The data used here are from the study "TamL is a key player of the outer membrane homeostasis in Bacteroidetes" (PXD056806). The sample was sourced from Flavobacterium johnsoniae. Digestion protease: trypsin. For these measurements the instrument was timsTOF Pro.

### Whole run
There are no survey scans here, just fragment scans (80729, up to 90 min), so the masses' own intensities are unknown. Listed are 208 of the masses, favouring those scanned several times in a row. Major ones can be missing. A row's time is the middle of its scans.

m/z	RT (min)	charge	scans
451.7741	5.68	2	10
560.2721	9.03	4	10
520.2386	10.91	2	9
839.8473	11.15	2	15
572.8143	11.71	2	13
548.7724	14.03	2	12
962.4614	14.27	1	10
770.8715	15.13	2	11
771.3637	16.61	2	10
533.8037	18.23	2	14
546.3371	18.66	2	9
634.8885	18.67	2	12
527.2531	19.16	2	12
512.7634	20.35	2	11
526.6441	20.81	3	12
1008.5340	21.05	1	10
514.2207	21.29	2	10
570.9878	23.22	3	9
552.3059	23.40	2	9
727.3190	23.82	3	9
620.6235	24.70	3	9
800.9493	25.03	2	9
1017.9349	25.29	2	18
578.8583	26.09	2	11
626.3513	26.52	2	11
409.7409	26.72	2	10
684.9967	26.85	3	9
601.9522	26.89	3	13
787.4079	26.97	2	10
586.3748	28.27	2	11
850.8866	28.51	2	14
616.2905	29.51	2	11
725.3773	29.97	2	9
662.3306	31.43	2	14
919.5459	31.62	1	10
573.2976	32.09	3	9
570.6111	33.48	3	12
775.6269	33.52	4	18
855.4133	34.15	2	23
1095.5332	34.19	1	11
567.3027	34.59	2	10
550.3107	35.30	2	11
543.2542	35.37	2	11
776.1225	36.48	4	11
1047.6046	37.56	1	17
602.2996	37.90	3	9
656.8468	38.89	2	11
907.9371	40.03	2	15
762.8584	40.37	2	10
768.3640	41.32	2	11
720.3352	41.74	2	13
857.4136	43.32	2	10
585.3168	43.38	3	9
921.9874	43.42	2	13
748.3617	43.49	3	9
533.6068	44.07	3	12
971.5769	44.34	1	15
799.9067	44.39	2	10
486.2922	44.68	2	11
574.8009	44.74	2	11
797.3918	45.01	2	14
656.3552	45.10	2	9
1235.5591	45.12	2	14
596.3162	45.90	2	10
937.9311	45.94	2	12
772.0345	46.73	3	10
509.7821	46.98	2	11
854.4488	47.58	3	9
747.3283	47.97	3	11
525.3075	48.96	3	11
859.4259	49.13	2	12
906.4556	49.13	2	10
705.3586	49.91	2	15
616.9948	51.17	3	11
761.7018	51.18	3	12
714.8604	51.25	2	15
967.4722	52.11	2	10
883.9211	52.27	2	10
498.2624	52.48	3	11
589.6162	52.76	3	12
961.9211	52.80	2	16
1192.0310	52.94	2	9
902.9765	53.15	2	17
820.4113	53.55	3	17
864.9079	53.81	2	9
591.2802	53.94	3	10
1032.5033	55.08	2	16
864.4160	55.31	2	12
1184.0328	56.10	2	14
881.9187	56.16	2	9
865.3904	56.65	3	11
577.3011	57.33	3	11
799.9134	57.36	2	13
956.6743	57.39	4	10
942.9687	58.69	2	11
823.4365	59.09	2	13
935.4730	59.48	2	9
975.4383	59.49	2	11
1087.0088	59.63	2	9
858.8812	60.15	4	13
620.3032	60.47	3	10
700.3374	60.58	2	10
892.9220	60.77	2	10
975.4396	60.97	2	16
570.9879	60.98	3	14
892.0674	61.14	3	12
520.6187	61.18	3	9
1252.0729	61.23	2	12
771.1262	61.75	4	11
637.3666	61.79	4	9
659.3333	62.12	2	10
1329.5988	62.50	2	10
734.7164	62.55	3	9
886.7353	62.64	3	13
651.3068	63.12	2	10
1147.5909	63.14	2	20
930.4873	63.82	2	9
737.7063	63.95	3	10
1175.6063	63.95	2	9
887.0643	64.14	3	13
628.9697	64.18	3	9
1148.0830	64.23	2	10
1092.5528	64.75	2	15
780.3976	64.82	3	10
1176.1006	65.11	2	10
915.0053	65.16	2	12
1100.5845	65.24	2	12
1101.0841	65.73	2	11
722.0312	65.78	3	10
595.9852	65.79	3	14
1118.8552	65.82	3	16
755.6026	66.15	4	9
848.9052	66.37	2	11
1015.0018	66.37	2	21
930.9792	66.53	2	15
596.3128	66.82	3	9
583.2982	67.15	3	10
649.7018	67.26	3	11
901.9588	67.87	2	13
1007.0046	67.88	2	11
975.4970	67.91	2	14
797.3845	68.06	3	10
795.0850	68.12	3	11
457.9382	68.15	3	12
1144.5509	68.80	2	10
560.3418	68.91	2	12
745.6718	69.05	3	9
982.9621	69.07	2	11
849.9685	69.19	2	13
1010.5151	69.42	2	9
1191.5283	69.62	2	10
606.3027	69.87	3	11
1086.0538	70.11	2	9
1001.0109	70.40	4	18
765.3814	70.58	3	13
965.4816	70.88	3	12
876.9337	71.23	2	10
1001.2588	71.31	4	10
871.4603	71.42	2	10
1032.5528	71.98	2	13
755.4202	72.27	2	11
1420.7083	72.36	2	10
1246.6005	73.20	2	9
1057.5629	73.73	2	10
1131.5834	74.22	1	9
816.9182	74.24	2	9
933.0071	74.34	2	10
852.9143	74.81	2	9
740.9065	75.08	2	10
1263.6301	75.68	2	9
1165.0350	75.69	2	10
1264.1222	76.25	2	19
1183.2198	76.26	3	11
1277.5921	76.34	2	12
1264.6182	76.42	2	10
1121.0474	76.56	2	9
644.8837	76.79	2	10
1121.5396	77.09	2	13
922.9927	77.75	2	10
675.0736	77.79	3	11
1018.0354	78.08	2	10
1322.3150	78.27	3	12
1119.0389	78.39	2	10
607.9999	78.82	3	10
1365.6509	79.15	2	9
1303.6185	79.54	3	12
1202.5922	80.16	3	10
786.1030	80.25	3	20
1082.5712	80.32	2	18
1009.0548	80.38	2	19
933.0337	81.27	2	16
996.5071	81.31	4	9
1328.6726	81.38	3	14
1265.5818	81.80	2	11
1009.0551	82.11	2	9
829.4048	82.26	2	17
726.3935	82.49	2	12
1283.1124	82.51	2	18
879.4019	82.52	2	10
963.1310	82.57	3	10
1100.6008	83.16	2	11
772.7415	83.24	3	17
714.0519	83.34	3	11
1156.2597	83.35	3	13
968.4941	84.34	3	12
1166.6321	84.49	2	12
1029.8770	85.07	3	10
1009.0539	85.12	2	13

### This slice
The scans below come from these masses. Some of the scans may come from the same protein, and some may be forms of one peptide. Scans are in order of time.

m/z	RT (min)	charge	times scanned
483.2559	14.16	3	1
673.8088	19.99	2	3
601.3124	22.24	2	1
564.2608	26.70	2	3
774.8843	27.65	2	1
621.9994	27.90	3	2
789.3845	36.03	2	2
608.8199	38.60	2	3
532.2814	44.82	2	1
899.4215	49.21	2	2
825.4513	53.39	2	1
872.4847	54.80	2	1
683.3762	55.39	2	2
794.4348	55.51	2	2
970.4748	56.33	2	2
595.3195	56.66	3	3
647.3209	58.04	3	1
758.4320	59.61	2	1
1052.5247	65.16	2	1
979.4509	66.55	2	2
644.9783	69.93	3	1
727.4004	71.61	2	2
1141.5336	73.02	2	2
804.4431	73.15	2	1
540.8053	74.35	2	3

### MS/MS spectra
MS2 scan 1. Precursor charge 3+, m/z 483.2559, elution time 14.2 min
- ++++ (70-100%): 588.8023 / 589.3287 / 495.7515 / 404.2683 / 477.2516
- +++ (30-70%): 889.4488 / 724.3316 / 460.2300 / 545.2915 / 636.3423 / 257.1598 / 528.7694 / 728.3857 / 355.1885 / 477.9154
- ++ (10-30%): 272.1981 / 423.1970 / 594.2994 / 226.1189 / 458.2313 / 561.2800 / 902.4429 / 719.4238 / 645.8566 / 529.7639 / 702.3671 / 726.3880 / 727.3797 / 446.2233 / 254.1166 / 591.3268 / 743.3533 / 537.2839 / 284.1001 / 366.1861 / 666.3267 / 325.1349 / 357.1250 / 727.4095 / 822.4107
First choice: GTLSVTYHADKQK
Assignment confidence: 99%
From: Hypothetical lipoprotein (Fjoh_1342, A5FK97)
Peak identities: 589.3287 [y5] | 726.3880 [y6] | 889.4488 [y7] | 495.7515 [y8²⁺] | 545.2915 [y9²⁺] | 588.8023 [y10²⁺] | 257.1598 [y2-H2O] | 636.3423 [y11-H2O²⁺] | 477.2516 [p-H2O³⁺]

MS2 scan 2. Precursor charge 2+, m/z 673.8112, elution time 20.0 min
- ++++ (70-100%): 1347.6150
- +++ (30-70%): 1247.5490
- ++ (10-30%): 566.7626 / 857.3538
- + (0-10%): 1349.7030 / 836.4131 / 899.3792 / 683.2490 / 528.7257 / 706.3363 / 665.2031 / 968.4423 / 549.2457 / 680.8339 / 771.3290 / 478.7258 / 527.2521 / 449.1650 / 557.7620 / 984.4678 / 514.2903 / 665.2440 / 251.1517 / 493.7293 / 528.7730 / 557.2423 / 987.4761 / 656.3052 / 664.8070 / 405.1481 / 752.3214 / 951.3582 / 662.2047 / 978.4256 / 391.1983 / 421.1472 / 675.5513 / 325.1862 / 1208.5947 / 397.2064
First choice: VDFKSEDYESK
Assignment confidence: 99%
From: prolyl oligopeptidase (SAMN05444388_101632, A0A1M5GZK3)
Peak identities: 857.3538 [y7] | 566.7626 [y9²⁺] | 1247.5490 [y10] | 706.3363 [b6] | 557.2423 [b9²⁺] | 557.7620 [y9-H2O²⁺] | 664.8070 [p-H2O²⁺] | 391.1983 [internal-DFK]

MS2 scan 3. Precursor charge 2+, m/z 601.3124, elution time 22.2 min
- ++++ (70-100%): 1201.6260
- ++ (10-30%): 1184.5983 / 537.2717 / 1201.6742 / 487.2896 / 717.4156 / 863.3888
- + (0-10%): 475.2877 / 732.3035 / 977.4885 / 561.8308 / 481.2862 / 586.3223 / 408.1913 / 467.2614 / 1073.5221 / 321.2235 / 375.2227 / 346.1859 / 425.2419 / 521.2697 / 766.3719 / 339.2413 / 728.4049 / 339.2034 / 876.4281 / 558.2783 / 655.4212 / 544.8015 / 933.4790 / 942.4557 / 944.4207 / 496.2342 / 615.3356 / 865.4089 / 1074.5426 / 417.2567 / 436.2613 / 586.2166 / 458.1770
First choice: KPIDVNC(+57.02)DLK
Assignment confidence: 90%
From: Hypothetical lipoprotein (Fjoh_1342, A5FK97)
Peak identities: 375.2227 [y3] | 863.3888 [y7] | 1073.5221 [y9] | 537.2717 [y9²⁺] | 339.2413 [b3] | 321.2235 [b3-H2O] | 436.2613 [b4-H2O] | 1201.6260 [p]

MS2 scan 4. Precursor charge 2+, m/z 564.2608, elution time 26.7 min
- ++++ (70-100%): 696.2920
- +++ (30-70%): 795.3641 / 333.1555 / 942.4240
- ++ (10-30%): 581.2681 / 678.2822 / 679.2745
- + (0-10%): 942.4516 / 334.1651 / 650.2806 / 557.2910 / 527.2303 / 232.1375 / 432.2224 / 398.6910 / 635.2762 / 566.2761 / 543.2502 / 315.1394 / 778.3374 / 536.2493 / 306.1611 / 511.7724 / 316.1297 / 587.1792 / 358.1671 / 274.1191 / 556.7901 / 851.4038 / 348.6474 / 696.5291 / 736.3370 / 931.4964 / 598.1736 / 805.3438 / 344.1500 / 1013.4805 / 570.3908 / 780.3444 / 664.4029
First choice: GYDFVNNGNK
Assignment confidence: 50%
From: DUF4007 domain-containing protein (Fjoh_3013, A5FFI8), if the peptide is right
Peak identities: 432.2224 [y4] | 696.2920 [b6] | 527.2303 [y9-NH3²⁺] | 678.2822 [b6-H2O] | 679.2745 [b6-NH3]

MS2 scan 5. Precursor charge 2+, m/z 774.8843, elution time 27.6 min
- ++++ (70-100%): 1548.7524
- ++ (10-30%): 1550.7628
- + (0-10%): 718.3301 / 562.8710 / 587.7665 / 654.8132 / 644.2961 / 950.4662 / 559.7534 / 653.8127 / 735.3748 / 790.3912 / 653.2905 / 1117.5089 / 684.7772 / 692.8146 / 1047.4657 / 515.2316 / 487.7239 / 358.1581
First choice: LEDDKSAETGAWVK
Assignment confidence: 80%
From: prolyl oligopeptidase (SAMN05444388_101632, A0A1M5GZK3), if the peptide is right
Peak identities: 653.8127 [y12²⁺] | 718.3301 [y13²⁺] | 358.1581 [b3] | 1117.5089 [b11] | 515.2316 [b10-NH3²⁺] | 692.8146 [b13-H2O²⁺] | 1548.7524 [p]

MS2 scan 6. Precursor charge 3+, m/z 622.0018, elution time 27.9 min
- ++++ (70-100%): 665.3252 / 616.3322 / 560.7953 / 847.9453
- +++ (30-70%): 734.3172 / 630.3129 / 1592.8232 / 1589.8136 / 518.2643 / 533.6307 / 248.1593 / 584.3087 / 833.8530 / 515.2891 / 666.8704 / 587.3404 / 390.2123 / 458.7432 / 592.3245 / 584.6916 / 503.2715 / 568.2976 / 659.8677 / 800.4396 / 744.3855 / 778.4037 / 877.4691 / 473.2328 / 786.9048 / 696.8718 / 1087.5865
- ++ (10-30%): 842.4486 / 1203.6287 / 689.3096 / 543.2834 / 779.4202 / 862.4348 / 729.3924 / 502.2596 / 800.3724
First choice: LGTSQKEDKVIFGADQK
Assignment confidence: 90%
From: prolyl oligopeptidase (SAMN05444388_101632, A0A1M5GZK3)
Peak identities: 518.2643 [y5] | 665.3252 [y6] | 778.4037 [y7] | 877.4691 [y8] | 560.7953 [y10²⁺] | 1592.8232 [y14] | 744.3855 [b7] | 1589.8136 [b15] | 729.3924 [b14-NH3²⁺] | 786.9048 [b15-NH3²⁺] | 616.3322 [p-NH3³⁺] | 473.2328 [internal-SQKE]

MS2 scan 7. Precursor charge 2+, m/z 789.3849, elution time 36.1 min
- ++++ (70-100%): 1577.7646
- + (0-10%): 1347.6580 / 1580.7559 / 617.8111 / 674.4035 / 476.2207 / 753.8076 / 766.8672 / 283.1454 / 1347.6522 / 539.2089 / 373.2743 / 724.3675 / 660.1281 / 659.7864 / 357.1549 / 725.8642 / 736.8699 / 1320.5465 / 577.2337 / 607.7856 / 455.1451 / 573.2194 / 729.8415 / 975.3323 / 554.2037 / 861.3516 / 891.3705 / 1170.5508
First choice: MVNSGYDHSDVILK
Assignment confidence: 90%
From: CubicO group peptidase, beta-lactamase class C family (SAMN05444388_11120, A0A1M5T7T5)
Peak identities: 373.2743 [y3] | 674.4035 [y6] | 1347.6522 [y12] | 659.7864 [b12²⁺] | 1577.7646 [p]

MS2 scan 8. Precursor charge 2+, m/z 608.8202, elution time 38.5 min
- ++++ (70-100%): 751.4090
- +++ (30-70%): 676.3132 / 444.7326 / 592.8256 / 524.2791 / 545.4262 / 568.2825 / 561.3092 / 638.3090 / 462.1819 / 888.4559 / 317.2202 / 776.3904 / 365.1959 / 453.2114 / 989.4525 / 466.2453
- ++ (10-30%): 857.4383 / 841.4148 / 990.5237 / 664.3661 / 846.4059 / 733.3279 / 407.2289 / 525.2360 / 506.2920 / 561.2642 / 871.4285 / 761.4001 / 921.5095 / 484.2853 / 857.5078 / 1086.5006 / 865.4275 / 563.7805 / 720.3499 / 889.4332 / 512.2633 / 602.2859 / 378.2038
First choice: TNIHLNFTEK
Assignment confidence: 90%
From: Hypothetical lipoprotein (Fjoh_1342, A5FK97)
Peak identities: 524.2791 [y4] | 638.3090 [y5] | 751.4090 [y6] | 888.4559 [y7] | 444.7326 [y7²⁺] | 466.2453 [b4] | 871.4285 [y7-NH3] | 561.3092 [b5-H2O] | 365.1959 [internal-NIH] | 512.2633 [internal-HLNF]

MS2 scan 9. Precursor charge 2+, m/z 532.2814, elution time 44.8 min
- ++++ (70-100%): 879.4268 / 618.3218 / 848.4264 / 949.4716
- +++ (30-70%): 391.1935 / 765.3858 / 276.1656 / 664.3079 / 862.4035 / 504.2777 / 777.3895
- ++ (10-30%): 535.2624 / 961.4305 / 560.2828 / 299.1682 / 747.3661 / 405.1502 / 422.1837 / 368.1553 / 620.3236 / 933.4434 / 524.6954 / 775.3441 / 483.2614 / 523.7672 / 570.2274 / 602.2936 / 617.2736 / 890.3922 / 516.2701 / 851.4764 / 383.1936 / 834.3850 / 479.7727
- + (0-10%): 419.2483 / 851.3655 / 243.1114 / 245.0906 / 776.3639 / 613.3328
First choice: LANFNIDTR
Assignment confidence: 99%
From: CDP-diacylglycerol---serine O-phosphatidyltransferase (SAMN05444388_103275, A0A1M7DGN4)
Peak identities: 276.1656 [y2] | 391.1935 [y3] | 504.2777 [y4] | 618.3218 [y5] | 765.3858 [y6] | 383.1936 [y6²⁺] | 879.4268 [y7] | 299.1682 [b3] | 560.2828 [b5] | 747.3661 [y6-H2O] | 862.4035 [y7-NH3] | 933.4434 [y8-NH3] | 523.7672 [p-NH3²⁺]
Looks chimeric with: LTALELSC(+57.02)R (2+, m/z 531.78): 535.2624 [y4] | 664.3079 [y5] | 777.3895 [y6] | 848.4264 [y7] | 949.4716 [y8]

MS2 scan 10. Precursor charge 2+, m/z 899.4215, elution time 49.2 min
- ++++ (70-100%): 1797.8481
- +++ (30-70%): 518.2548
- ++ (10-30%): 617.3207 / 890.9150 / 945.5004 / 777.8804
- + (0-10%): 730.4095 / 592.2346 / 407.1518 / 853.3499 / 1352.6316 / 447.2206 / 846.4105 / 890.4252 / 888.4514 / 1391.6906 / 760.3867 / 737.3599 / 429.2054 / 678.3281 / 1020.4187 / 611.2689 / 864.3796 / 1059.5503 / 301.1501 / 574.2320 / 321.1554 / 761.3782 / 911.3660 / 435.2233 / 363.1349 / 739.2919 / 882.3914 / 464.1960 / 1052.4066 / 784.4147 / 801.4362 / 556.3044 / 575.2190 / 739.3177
First choice: NEYGQFNGSALVAENGK
Assignment confidence: 99%
From: CubicO group peptidase, beta-lactamase class C family (SAMN05444388_11120, A0A1M5T7T5)
Peak identities: 447.2206 [y4] | 518.2548 [y5] | 617.3207 [y6] | 730.4095 [y7] | 801.4362 [y8] | 945.5004 [y10] | 1059.5503 [y11] | 1391.6906 [y14] | 777.8804 [y15²⁺] | 407.1518 [b3] | 592.2346 [b5] | 739.2919 [b6] | 853.3499 [b7] | 301.1501 [y3-NH3] | 429.2054 [y4-H2O] | 784.4147 [y8-NH3] | 574.2320 [b5-H2O] | 575.2190 [b5-NH3] | 890.4252 [p-H2O²⁺] | 890.9150 [p-NH3²⁺] | 1797.8481 [p]

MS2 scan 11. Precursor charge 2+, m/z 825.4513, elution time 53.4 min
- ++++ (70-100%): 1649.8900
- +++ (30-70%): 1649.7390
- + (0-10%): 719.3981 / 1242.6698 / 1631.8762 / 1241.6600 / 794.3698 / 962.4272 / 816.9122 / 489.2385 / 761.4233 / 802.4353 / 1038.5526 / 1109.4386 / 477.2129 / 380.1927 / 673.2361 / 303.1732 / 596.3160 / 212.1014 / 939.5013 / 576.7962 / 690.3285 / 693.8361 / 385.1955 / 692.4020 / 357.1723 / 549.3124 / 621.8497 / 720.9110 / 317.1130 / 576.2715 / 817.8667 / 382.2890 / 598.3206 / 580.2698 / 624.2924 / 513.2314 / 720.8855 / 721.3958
First choice: LIQDQLHLVTADQR
Assignment confidence: 90%
From: Alpha-L-fucosidase (BKM63_19745, A0A1J7BNA0)
Peak identities: 303.1732 [y2] | 489.2385 [y4] | 802.4353 [y7] | 939.5013 [y8] | 598.3206 [b5] | 1649.8900 [p]

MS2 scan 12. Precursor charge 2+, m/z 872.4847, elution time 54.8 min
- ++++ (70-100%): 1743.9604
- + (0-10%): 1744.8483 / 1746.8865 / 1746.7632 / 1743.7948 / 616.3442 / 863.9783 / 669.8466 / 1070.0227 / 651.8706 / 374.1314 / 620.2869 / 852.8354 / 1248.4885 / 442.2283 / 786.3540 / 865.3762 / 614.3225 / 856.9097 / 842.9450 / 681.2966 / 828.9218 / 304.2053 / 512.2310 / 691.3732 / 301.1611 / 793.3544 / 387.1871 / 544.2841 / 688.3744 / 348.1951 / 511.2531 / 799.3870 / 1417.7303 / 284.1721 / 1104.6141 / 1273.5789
First choice: VNLDSLSSLKAPTDKR
Assignment confidence: 60%
From: Lipoprotein (SAMN05444388_101765, A0A1M5H9Y4), if the peptide is right
Peak identities: 616.3442 [y5] | 651.8706 [y12²⁺] | 442.2283 [b4] | 511.2531 [b5-H2O] | 512.2310 [b5-NH3] | 799.3870 [b8-NH3] | 863.9783 [p-NH3²⁺] | 1743.9604 [p]

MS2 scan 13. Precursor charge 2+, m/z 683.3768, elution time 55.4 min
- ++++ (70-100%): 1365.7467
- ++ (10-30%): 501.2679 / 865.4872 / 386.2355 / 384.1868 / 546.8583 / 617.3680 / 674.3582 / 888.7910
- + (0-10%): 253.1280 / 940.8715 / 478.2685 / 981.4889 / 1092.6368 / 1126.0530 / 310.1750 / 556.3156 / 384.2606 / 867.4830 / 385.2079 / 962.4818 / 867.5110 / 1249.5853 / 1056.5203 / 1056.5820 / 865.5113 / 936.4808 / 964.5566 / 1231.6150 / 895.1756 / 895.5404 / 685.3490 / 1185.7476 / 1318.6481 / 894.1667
First choice: DGTKVPMIITYK
Assignment confidence: 90%
From: prolyl oligopeptidase (SAMN05444388_101632, A0A1M5GZK3)
Peak identities: 310.1750 [y2] | 865.4872 [y7] | 964.5566 [y8] | 501.2679 [b5] | 478.2685 [b9²⁺] | 1056.5820 [b10] | 384.1868 [b4-H2O] | 1365.7467 [p] | 556.3156 [internal-PMIIT]

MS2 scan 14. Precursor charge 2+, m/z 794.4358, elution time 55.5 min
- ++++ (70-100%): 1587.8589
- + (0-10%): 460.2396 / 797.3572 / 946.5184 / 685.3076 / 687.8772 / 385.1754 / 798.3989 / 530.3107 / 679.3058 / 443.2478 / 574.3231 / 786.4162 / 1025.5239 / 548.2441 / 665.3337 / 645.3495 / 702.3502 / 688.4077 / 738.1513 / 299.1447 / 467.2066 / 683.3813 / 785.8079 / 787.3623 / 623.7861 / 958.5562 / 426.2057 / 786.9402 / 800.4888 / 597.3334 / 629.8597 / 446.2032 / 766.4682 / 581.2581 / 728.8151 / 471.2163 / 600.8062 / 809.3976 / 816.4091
First choice: VNLDSLSSLKAPTDK
Assignment confidence: 90%
From: Lipoprotein (SAMN05444388_101765, A0A1M5H9Y4)
Peak identities: 460.2396 [y4] | 946.5184 [y9] | 530.3107 [y10²⁺] | 687.8772 [y13²⁺] | 816.4091 [b8] | 798.3989 [b8-H2O] | 1587.8589 [p]

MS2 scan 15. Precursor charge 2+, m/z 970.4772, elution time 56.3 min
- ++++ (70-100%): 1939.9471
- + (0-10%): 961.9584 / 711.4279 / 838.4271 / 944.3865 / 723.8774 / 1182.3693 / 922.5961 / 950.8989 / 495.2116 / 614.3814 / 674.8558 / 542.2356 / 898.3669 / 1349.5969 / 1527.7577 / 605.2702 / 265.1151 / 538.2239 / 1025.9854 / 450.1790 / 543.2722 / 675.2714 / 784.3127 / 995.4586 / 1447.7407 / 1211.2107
First choice: TYETPGFDNGFPPKEIK
Assignment confidence: 90%
From: Lipoprotein (SAMN05444388_101765, A0A1M5H9Y4)
Peak identities: 614.3814 [y5] | 711.4279 [y6] | 674.8558 [y12²⁺] | 838.4271 [y15²⁺] | 265.1151 [b2] | 495.2116 [b4] | 961.9584 [p-NH3²⁺] | 1939.9471 [p]

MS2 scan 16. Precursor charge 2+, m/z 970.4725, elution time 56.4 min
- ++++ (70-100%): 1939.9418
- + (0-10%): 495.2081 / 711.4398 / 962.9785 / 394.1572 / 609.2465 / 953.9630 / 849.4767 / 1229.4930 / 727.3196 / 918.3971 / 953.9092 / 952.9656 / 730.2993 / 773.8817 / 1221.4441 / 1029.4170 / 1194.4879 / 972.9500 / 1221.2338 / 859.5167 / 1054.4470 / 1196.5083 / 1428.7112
First choice: TYETPGFDNGFPPKEIK
Assignment confidence: 60%
From: Lipoprotein (SAMN05444388_101765, A0A1M5H9Y4), if the peptide is right
Peak identities: 711.4398 [y6] | 394.1572 [b3] | 495.2081 [b4] | 1229.4930 [b11] | 1428.7112 [y13-NH3] | 1939.9418 [p]

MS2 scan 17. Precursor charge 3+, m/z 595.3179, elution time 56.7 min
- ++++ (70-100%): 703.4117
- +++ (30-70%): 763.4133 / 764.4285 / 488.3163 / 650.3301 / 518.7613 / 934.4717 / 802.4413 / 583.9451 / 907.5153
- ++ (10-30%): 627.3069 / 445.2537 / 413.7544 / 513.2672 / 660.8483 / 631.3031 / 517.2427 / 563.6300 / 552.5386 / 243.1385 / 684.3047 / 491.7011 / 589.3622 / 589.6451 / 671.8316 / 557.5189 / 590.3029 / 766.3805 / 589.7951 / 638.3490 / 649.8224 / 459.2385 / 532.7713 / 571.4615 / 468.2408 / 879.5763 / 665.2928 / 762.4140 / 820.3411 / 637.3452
First choice: VIEHGGGINGFNTIISR
Assignment confidence: 90%
From: CubicO group peptidase, beta-lactamase class C family (SAMN05444388_11120, A0A1M5T7T5)
Peak identities: 488.3163 [y4] | 589.3622 [y5] | 703.4117 [y6] | 907.5153 [y8] | 650.3301 [b7] | 763.4133 [b8] | 934.4717 [b10] | 445.2537 [y8-H2O²⁺] | 532.7713 [b11-NH3²⁺] | 589.6451 [p-NH3³⁺]

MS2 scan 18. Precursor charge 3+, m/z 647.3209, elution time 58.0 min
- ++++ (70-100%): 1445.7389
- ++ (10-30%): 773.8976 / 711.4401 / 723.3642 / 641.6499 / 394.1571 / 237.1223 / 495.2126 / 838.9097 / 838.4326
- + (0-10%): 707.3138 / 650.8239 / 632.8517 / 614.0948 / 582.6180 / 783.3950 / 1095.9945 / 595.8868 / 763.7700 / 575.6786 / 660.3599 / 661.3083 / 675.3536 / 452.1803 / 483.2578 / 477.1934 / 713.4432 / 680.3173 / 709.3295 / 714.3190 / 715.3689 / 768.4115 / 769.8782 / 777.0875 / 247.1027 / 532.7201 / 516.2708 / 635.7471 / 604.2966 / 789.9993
The same neutral mass as scan 15, in a different charge state, but 2 min later. Shared peaks include that scan's b4, y6 and y15²⁺.
First choice: TYETPGFDNGFPPKEIK
Assignment confidence: 90%
From: Lipoprotein (SAMN05444388_101765, A0A1M5H9Y4)
Peak identities: 711.4401 [y6] | 1445.7389 [y13] | 723.3642 [y13²⁺] | 773.8976 [y14²⁺] | 516.2708 [y14³⁺] | 838.4326 [y15²⁺] | 394.1571 [b3] | 495.2126 [b4] | 477.1934 [b4-H2O] | 237.1223 [a2] | 641.6499 [p-NH3³⁺]

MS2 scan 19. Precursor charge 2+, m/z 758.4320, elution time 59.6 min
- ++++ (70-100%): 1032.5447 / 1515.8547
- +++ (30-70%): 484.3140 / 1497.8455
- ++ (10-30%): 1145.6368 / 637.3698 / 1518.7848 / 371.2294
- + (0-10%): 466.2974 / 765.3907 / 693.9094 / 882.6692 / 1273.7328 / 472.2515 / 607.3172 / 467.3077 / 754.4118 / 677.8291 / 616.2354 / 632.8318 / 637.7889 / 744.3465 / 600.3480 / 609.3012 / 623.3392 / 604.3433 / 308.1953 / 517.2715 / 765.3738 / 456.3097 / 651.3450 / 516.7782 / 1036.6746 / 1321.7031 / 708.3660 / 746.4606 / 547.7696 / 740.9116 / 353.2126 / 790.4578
First choice: EIKLPAVGTAGGFGAK
Assignment confidence: 90%
From: prolyl oligopeptidase (SAMN05444388_101632, A0A1M5GZK3)
Peak identities: 607.3172 [y7] | 708.3660 [y8] | 765.3907 [y9] | 1032.5447 [y12] | 516.7782 [y12²⁺] | 1145.6368 [y13] | 1273.7328 [y14] | 637.3698 [y14²⁺] | 693.9094 [y15²⁺] | 371.2294 [b3] | 484.3140 [b4] | 353.2126 [b3-H2O] | 466.2974 [b4-H2O] | 1515.8547 [p]

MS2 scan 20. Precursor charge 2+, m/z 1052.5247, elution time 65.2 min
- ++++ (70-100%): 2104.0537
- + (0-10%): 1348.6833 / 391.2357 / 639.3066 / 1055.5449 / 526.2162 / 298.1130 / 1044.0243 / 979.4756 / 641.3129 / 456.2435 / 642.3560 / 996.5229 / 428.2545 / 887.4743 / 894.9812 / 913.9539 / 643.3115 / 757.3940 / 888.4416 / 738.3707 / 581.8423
First choice: no confident match

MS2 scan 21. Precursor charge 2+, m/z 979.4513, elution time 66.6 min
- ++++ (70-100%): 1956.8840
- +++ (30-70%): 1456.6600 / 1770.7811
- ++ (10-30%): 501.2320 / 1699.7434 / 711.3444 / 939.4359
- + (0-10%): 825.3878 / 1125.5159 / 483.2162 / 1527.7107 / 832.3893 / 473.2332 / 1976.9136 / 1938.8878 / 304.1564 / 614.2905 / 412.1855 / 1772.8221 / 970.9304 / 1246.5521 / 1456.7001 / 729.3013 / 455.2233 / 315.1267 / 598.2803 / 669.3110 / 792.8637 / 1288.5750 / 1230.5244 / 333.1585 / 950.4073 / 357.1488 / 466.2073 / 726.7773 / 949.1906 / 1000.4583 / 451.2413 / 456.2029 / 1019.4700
First choice: QDFQNSVSLNM(+15.99)LFQDR
Assignment confidence: 30%
From: DUF4007 domain-containing protein (Fjoh_3013, A5FFI8), if the peptide is right
Peak identities: 825.3878 [y6] | 939.4359 [y7] | 1019.4700 [b9] | 711.3444 [y12-H2O²⁺] | 970.9304 [p-NH3²⁺]
Looks chimeric with: SVANGAPAYWNNPYFER (2+, m/z 978.46): 614.2905 [y4] | 1125.5159 [y8] | 1288.5750 [y9] | 1456.6600 [y11] | 1527.7107 [y12]

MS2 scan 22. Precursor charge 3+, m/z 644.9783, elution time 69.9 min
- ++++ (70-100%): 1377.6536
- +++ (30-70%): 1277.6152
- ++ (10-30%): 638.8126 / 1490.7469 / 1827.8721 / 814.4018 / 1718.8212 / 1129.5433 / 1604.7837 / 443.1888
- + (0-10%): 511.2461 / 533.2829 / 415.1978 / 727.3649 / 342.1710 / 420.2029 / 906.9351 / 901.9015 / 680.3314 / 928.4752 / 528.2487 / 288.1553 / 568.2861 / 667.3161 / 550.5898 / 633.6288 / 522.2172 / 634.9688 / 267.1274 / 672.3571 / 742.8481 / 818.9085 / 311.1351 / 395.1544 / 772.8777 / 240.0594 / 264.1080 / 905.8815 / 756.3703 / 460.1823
First choice: DVNNITFSDLSGHLNMR
Assignment confidence: 99%
From: Hypothetical lipoprotein (Fjoh_1342, A5FK97)
Peak identities: 420.2029 [y3] | 533.2829 [y4] | 727.3649 [y6] | 814.4018 [y7] | 1129.5433 [y10] | 638.8126 [y11²⁺] | 1377.6536 [y12] | 1490.7469 [y13] | 1604.7837 [y14] | 1718.8212 [y15] | 443.1888 [b4] | 680.3314 [y12-H2O²⁺] | 311.1351 [b3-H2O]

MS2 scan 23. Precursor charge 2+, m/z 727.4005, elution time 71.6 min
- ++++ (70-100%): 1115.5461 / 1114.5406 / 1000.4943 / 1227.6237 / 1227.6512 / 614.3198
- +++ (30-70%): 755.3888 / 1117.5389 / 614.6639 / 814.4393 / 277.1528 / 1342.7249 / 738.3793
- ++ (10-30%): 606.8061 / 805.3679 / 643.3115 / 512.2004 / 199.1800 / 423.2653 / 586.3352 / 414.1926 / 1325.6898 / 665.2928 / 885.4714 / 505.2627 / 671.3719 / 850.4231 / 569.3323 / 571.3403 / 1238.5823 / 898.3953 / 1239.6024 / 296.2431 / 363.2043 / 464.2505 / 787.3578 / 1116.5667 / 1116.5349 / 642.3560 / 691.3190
First choice: ILINDADIYIYK
Assignment confidence: 99%
From: Hypothetical lipoprotein (Fjoh_1342, A5FK97)
Peak identities: 423.2653 [y3] | 586.3352 [y4] | 814.4393 [y6] | 885.4714 [y7] | 1000.4943 [y8] | 1114.5406 [y9] | 1227.6237 [y10] | 614.3198 [y10²⁺] | 569.3323 [b5] | 755.3888 [b7] | 738.3793 [b7-NH3] | 199.1800 [a2] | 277.1528 [internal-IY] | 1115.5461 [y9 iso1]

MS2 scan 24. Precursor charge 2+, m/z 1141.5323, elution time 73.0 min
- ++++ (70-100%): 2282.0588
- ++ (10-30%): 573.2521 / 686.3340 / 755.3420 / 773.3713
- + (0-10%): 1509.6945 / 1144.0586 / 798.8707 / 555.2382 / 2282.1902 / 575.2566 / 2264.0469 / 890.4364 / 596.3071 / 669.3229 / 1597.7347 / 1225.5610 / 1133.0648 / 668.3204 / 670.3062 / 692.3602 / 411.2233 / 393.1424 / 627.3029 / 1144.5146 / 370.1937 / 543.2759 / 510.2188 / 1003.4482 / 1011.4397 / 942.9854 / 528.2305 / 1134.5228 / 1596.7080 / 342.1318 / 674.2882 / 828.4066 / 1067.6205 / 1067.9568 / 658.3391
First choice: ETENVLSPSTGGGYFFANYTK
Assignment confidence: 90%
From: prolyl oligopeptidase (SAMN05444388_101632, A0A1M5GZK3)
Peak identities: 411.2233 [y3] | 596.3071 [y5] | 890.4364 [y7] | 1509.6945 [y14] | 755.3420 [y14²⁺] | 1596.7080 [y15] | 798.8707 [y15²⁺] | 573.2521 [b5] | 686.3340 [b6] | 773.3713 [b7] | 342.1318 [b3-H2O] | 555.2382 [b5-H2O] | 668.3204 [b6-H2O] | 658.3391 [a6] | 2282.0588 [p]

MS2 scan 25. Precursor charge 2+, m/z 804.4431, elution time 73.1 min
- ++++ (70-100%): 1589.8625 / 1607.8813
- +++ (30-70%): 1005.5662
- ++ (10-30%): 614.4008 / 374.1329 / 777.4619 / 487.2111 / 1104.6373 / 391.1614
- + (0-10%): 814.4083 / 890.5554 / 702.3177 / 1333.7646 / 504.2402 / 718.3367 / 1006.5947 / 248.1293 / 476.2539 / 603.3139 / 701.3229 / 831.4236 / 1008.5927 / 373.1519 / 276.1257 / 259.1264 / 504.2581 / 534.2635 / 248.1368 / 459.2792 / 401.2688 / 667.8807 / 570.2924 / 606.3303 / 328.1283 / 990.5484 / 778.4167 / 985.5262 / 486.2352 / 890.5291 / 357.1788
First choice: QFDIVDLYITKPR
Assignment confidence: 99%
From: Hypothetical lipoprotein (Fjoh_1342, A5FK97)
Peak identities: 614.4008 [y5] | 777.4619 [y6] | 890.5554 [y7] | 1005.5662 [y8] | 1104.6373 [y9] | 391.1614 [b3] | 504.2402 [b4] | 603.3139 [b5] | 718.3367 [b6] | 831.4236 [b7] | 373.1519 [b3-H2O] | 374.1329 [b3-NH3] | 486.2352 [b4-H2O] | 487.2111 [b4-NH3] | 701.3229 [b6-NH3] | 814.4083 [b7-NH3] | 248.1368 [a2] | 476.2539 [a4] | 1607.8813 [p]

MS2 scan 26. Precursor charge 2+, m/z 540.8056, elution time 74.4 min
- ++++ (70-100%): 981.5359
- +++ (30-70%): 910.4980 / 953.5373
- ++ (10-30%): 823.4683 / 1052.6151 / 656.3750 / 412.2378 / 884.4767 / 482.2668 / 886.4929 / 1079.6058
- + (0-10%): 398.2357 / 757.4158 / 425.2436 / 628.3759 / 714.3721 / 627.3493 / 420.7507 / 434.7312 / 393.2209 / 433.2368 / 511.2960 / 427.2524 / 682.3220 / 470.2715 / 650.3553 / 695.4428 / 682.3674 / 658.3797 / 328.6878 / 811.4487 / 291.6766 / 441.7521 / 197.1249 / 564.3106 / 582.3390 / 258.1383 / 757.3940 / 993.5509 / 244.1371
First choice: no peptide assigned

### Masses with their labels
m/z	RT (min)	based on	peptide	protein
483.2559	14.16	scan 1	GTLSVTYHADKQK	Hypothetical lipoprotein (A5FK97)
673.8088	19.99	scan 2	VDFKSEDYESK	prolyl oligopeptidase (A0A1M5GZK3)
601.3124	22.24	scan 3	KPIDVNC(+57.02)DLK	Hypothetical lipoprotein (A5FK97)
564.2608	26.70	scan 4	GYDFVNNGNK (only a guess)	DUF4007 domain-containing protein (A5FFI8), if the peptide is right
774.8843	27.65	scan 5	LEDDKSAETGAWVK (uncertain)	prolyl oligopeptidase (A0A1M5GZK3), if the peptide is right
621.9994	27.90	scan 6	LGTSQKEDKVIFGADQK	prolyl oligopeptidase (A0A1M5GZK3)
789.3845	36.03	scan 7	MVNSGYDHSDVILK	CubicO group peptidase, beta-lactamase class C family (A0A1M5T7T5)
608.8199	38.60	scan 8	TNIHLNFTEK	Hypothetical lipoprotein (A5FK97)
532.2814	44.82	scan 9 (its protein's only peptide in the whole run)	LANFNIDTR	CDP-diacylglycerol---serine O-phosphatidyltransferase (A0A1M7DGN4) (rests on one peptide)
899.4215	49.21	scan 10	NEYGQFNGSALVAENGK	CubicO group peptidase, beta-lactamase class C family (A0A1M5T7T5)
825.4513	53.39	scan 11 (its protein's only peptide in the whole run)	LIQDQLHLVTADQR	Alpha-L-fucosidase (A0A1J7BNA0) (rests on one peptide)
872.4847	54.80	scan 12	VNLDSLSSLKAPTDKR (uncertain)	Lipoprotein (A0A1M5H9Y4), if the peptide is right
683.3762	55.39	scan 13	DGTKVPMIITYK	prolyl oligopeptidase (A0A1M5GZK3)
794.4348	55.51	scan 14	VNLDSLSSLKAPTDK	Lipoprotein (A0A1M5H9Y4)
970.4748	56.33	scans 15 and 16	TYETPGFDNGFPPKEIK	Lipoprotein (A0A1M5H9Y4)
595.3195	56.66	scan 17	VIEHGGGINGFNTIISR	CubicO group peptidase, beta-lactamase class C family (A0A1M5T7T5)
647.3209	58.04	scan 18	TYETPGFDNGFPPKEIK	Lipoprotein (A0A1M5H9Y4)
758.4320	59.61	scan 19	EIKLPAVGTAGGFGAK	prolyl oligopeptidase (A0A1M5GZK3)
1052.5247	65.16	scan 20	not assigned	-
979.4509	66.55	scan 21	QDFQNSVSLNM(+15.99)LFQDR (only a guess)	DUF4007 domain-containing protein (A5FFI8), if the peptide is right
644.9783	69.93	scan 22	DVNNITFSDLSGHLNMR	Hypothetical lipoprotein (A5FK97)
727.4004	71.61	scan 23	ILINDADIYIYK	Hypothetical lipoprotein (A5FK97)
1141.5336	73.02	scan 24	ETENVLSPSTGGGYFFANYTK	prolyl oligopeptidase (A0A1M5GZK3)
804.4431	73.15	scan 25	QFDIVDLYITKPR	Hypothetical lipoprotein (A5FK97)
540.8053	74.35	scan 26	not assigned	-

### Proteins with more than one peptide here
- Scans 1, 3, 8, 22, 23 and 25: 6 peptides of Hypothetical lipoprotein (Fjoh_1342, A5FK97). These scans cover residues 131-142, 240-252, 314-323, 443-455, 479-488 and 721-737 of its 820 residues.
- Scans 2, 6, 13, 19 and 24: 5 peptides of prolyl oligopeptidase (SAMN05444388_101632, A0A1M5GZK3). These scans cover residues 225-241, 334-354, 372-387, 424-434 and 442-453 of its 700 residues. Scan 5 may belong here too.
- Scans 7, 10 and 17: 3 peptides of CubicO group peptidase, beta-lactamase class C family (SAMN05444388_11120, A0A1M5T7T5). These scans cover residues 38-54, 210-223 and 313-329 of its 487 residues.
- Scans 14, 15 and 18: 2 peptides of Lipoprotein (SAMN05444388_101765, A0A1M5H9Y4). These scans cover residues 80-94 and 113-129 of its 141 residues. Scans 12 and 16 may belong here too.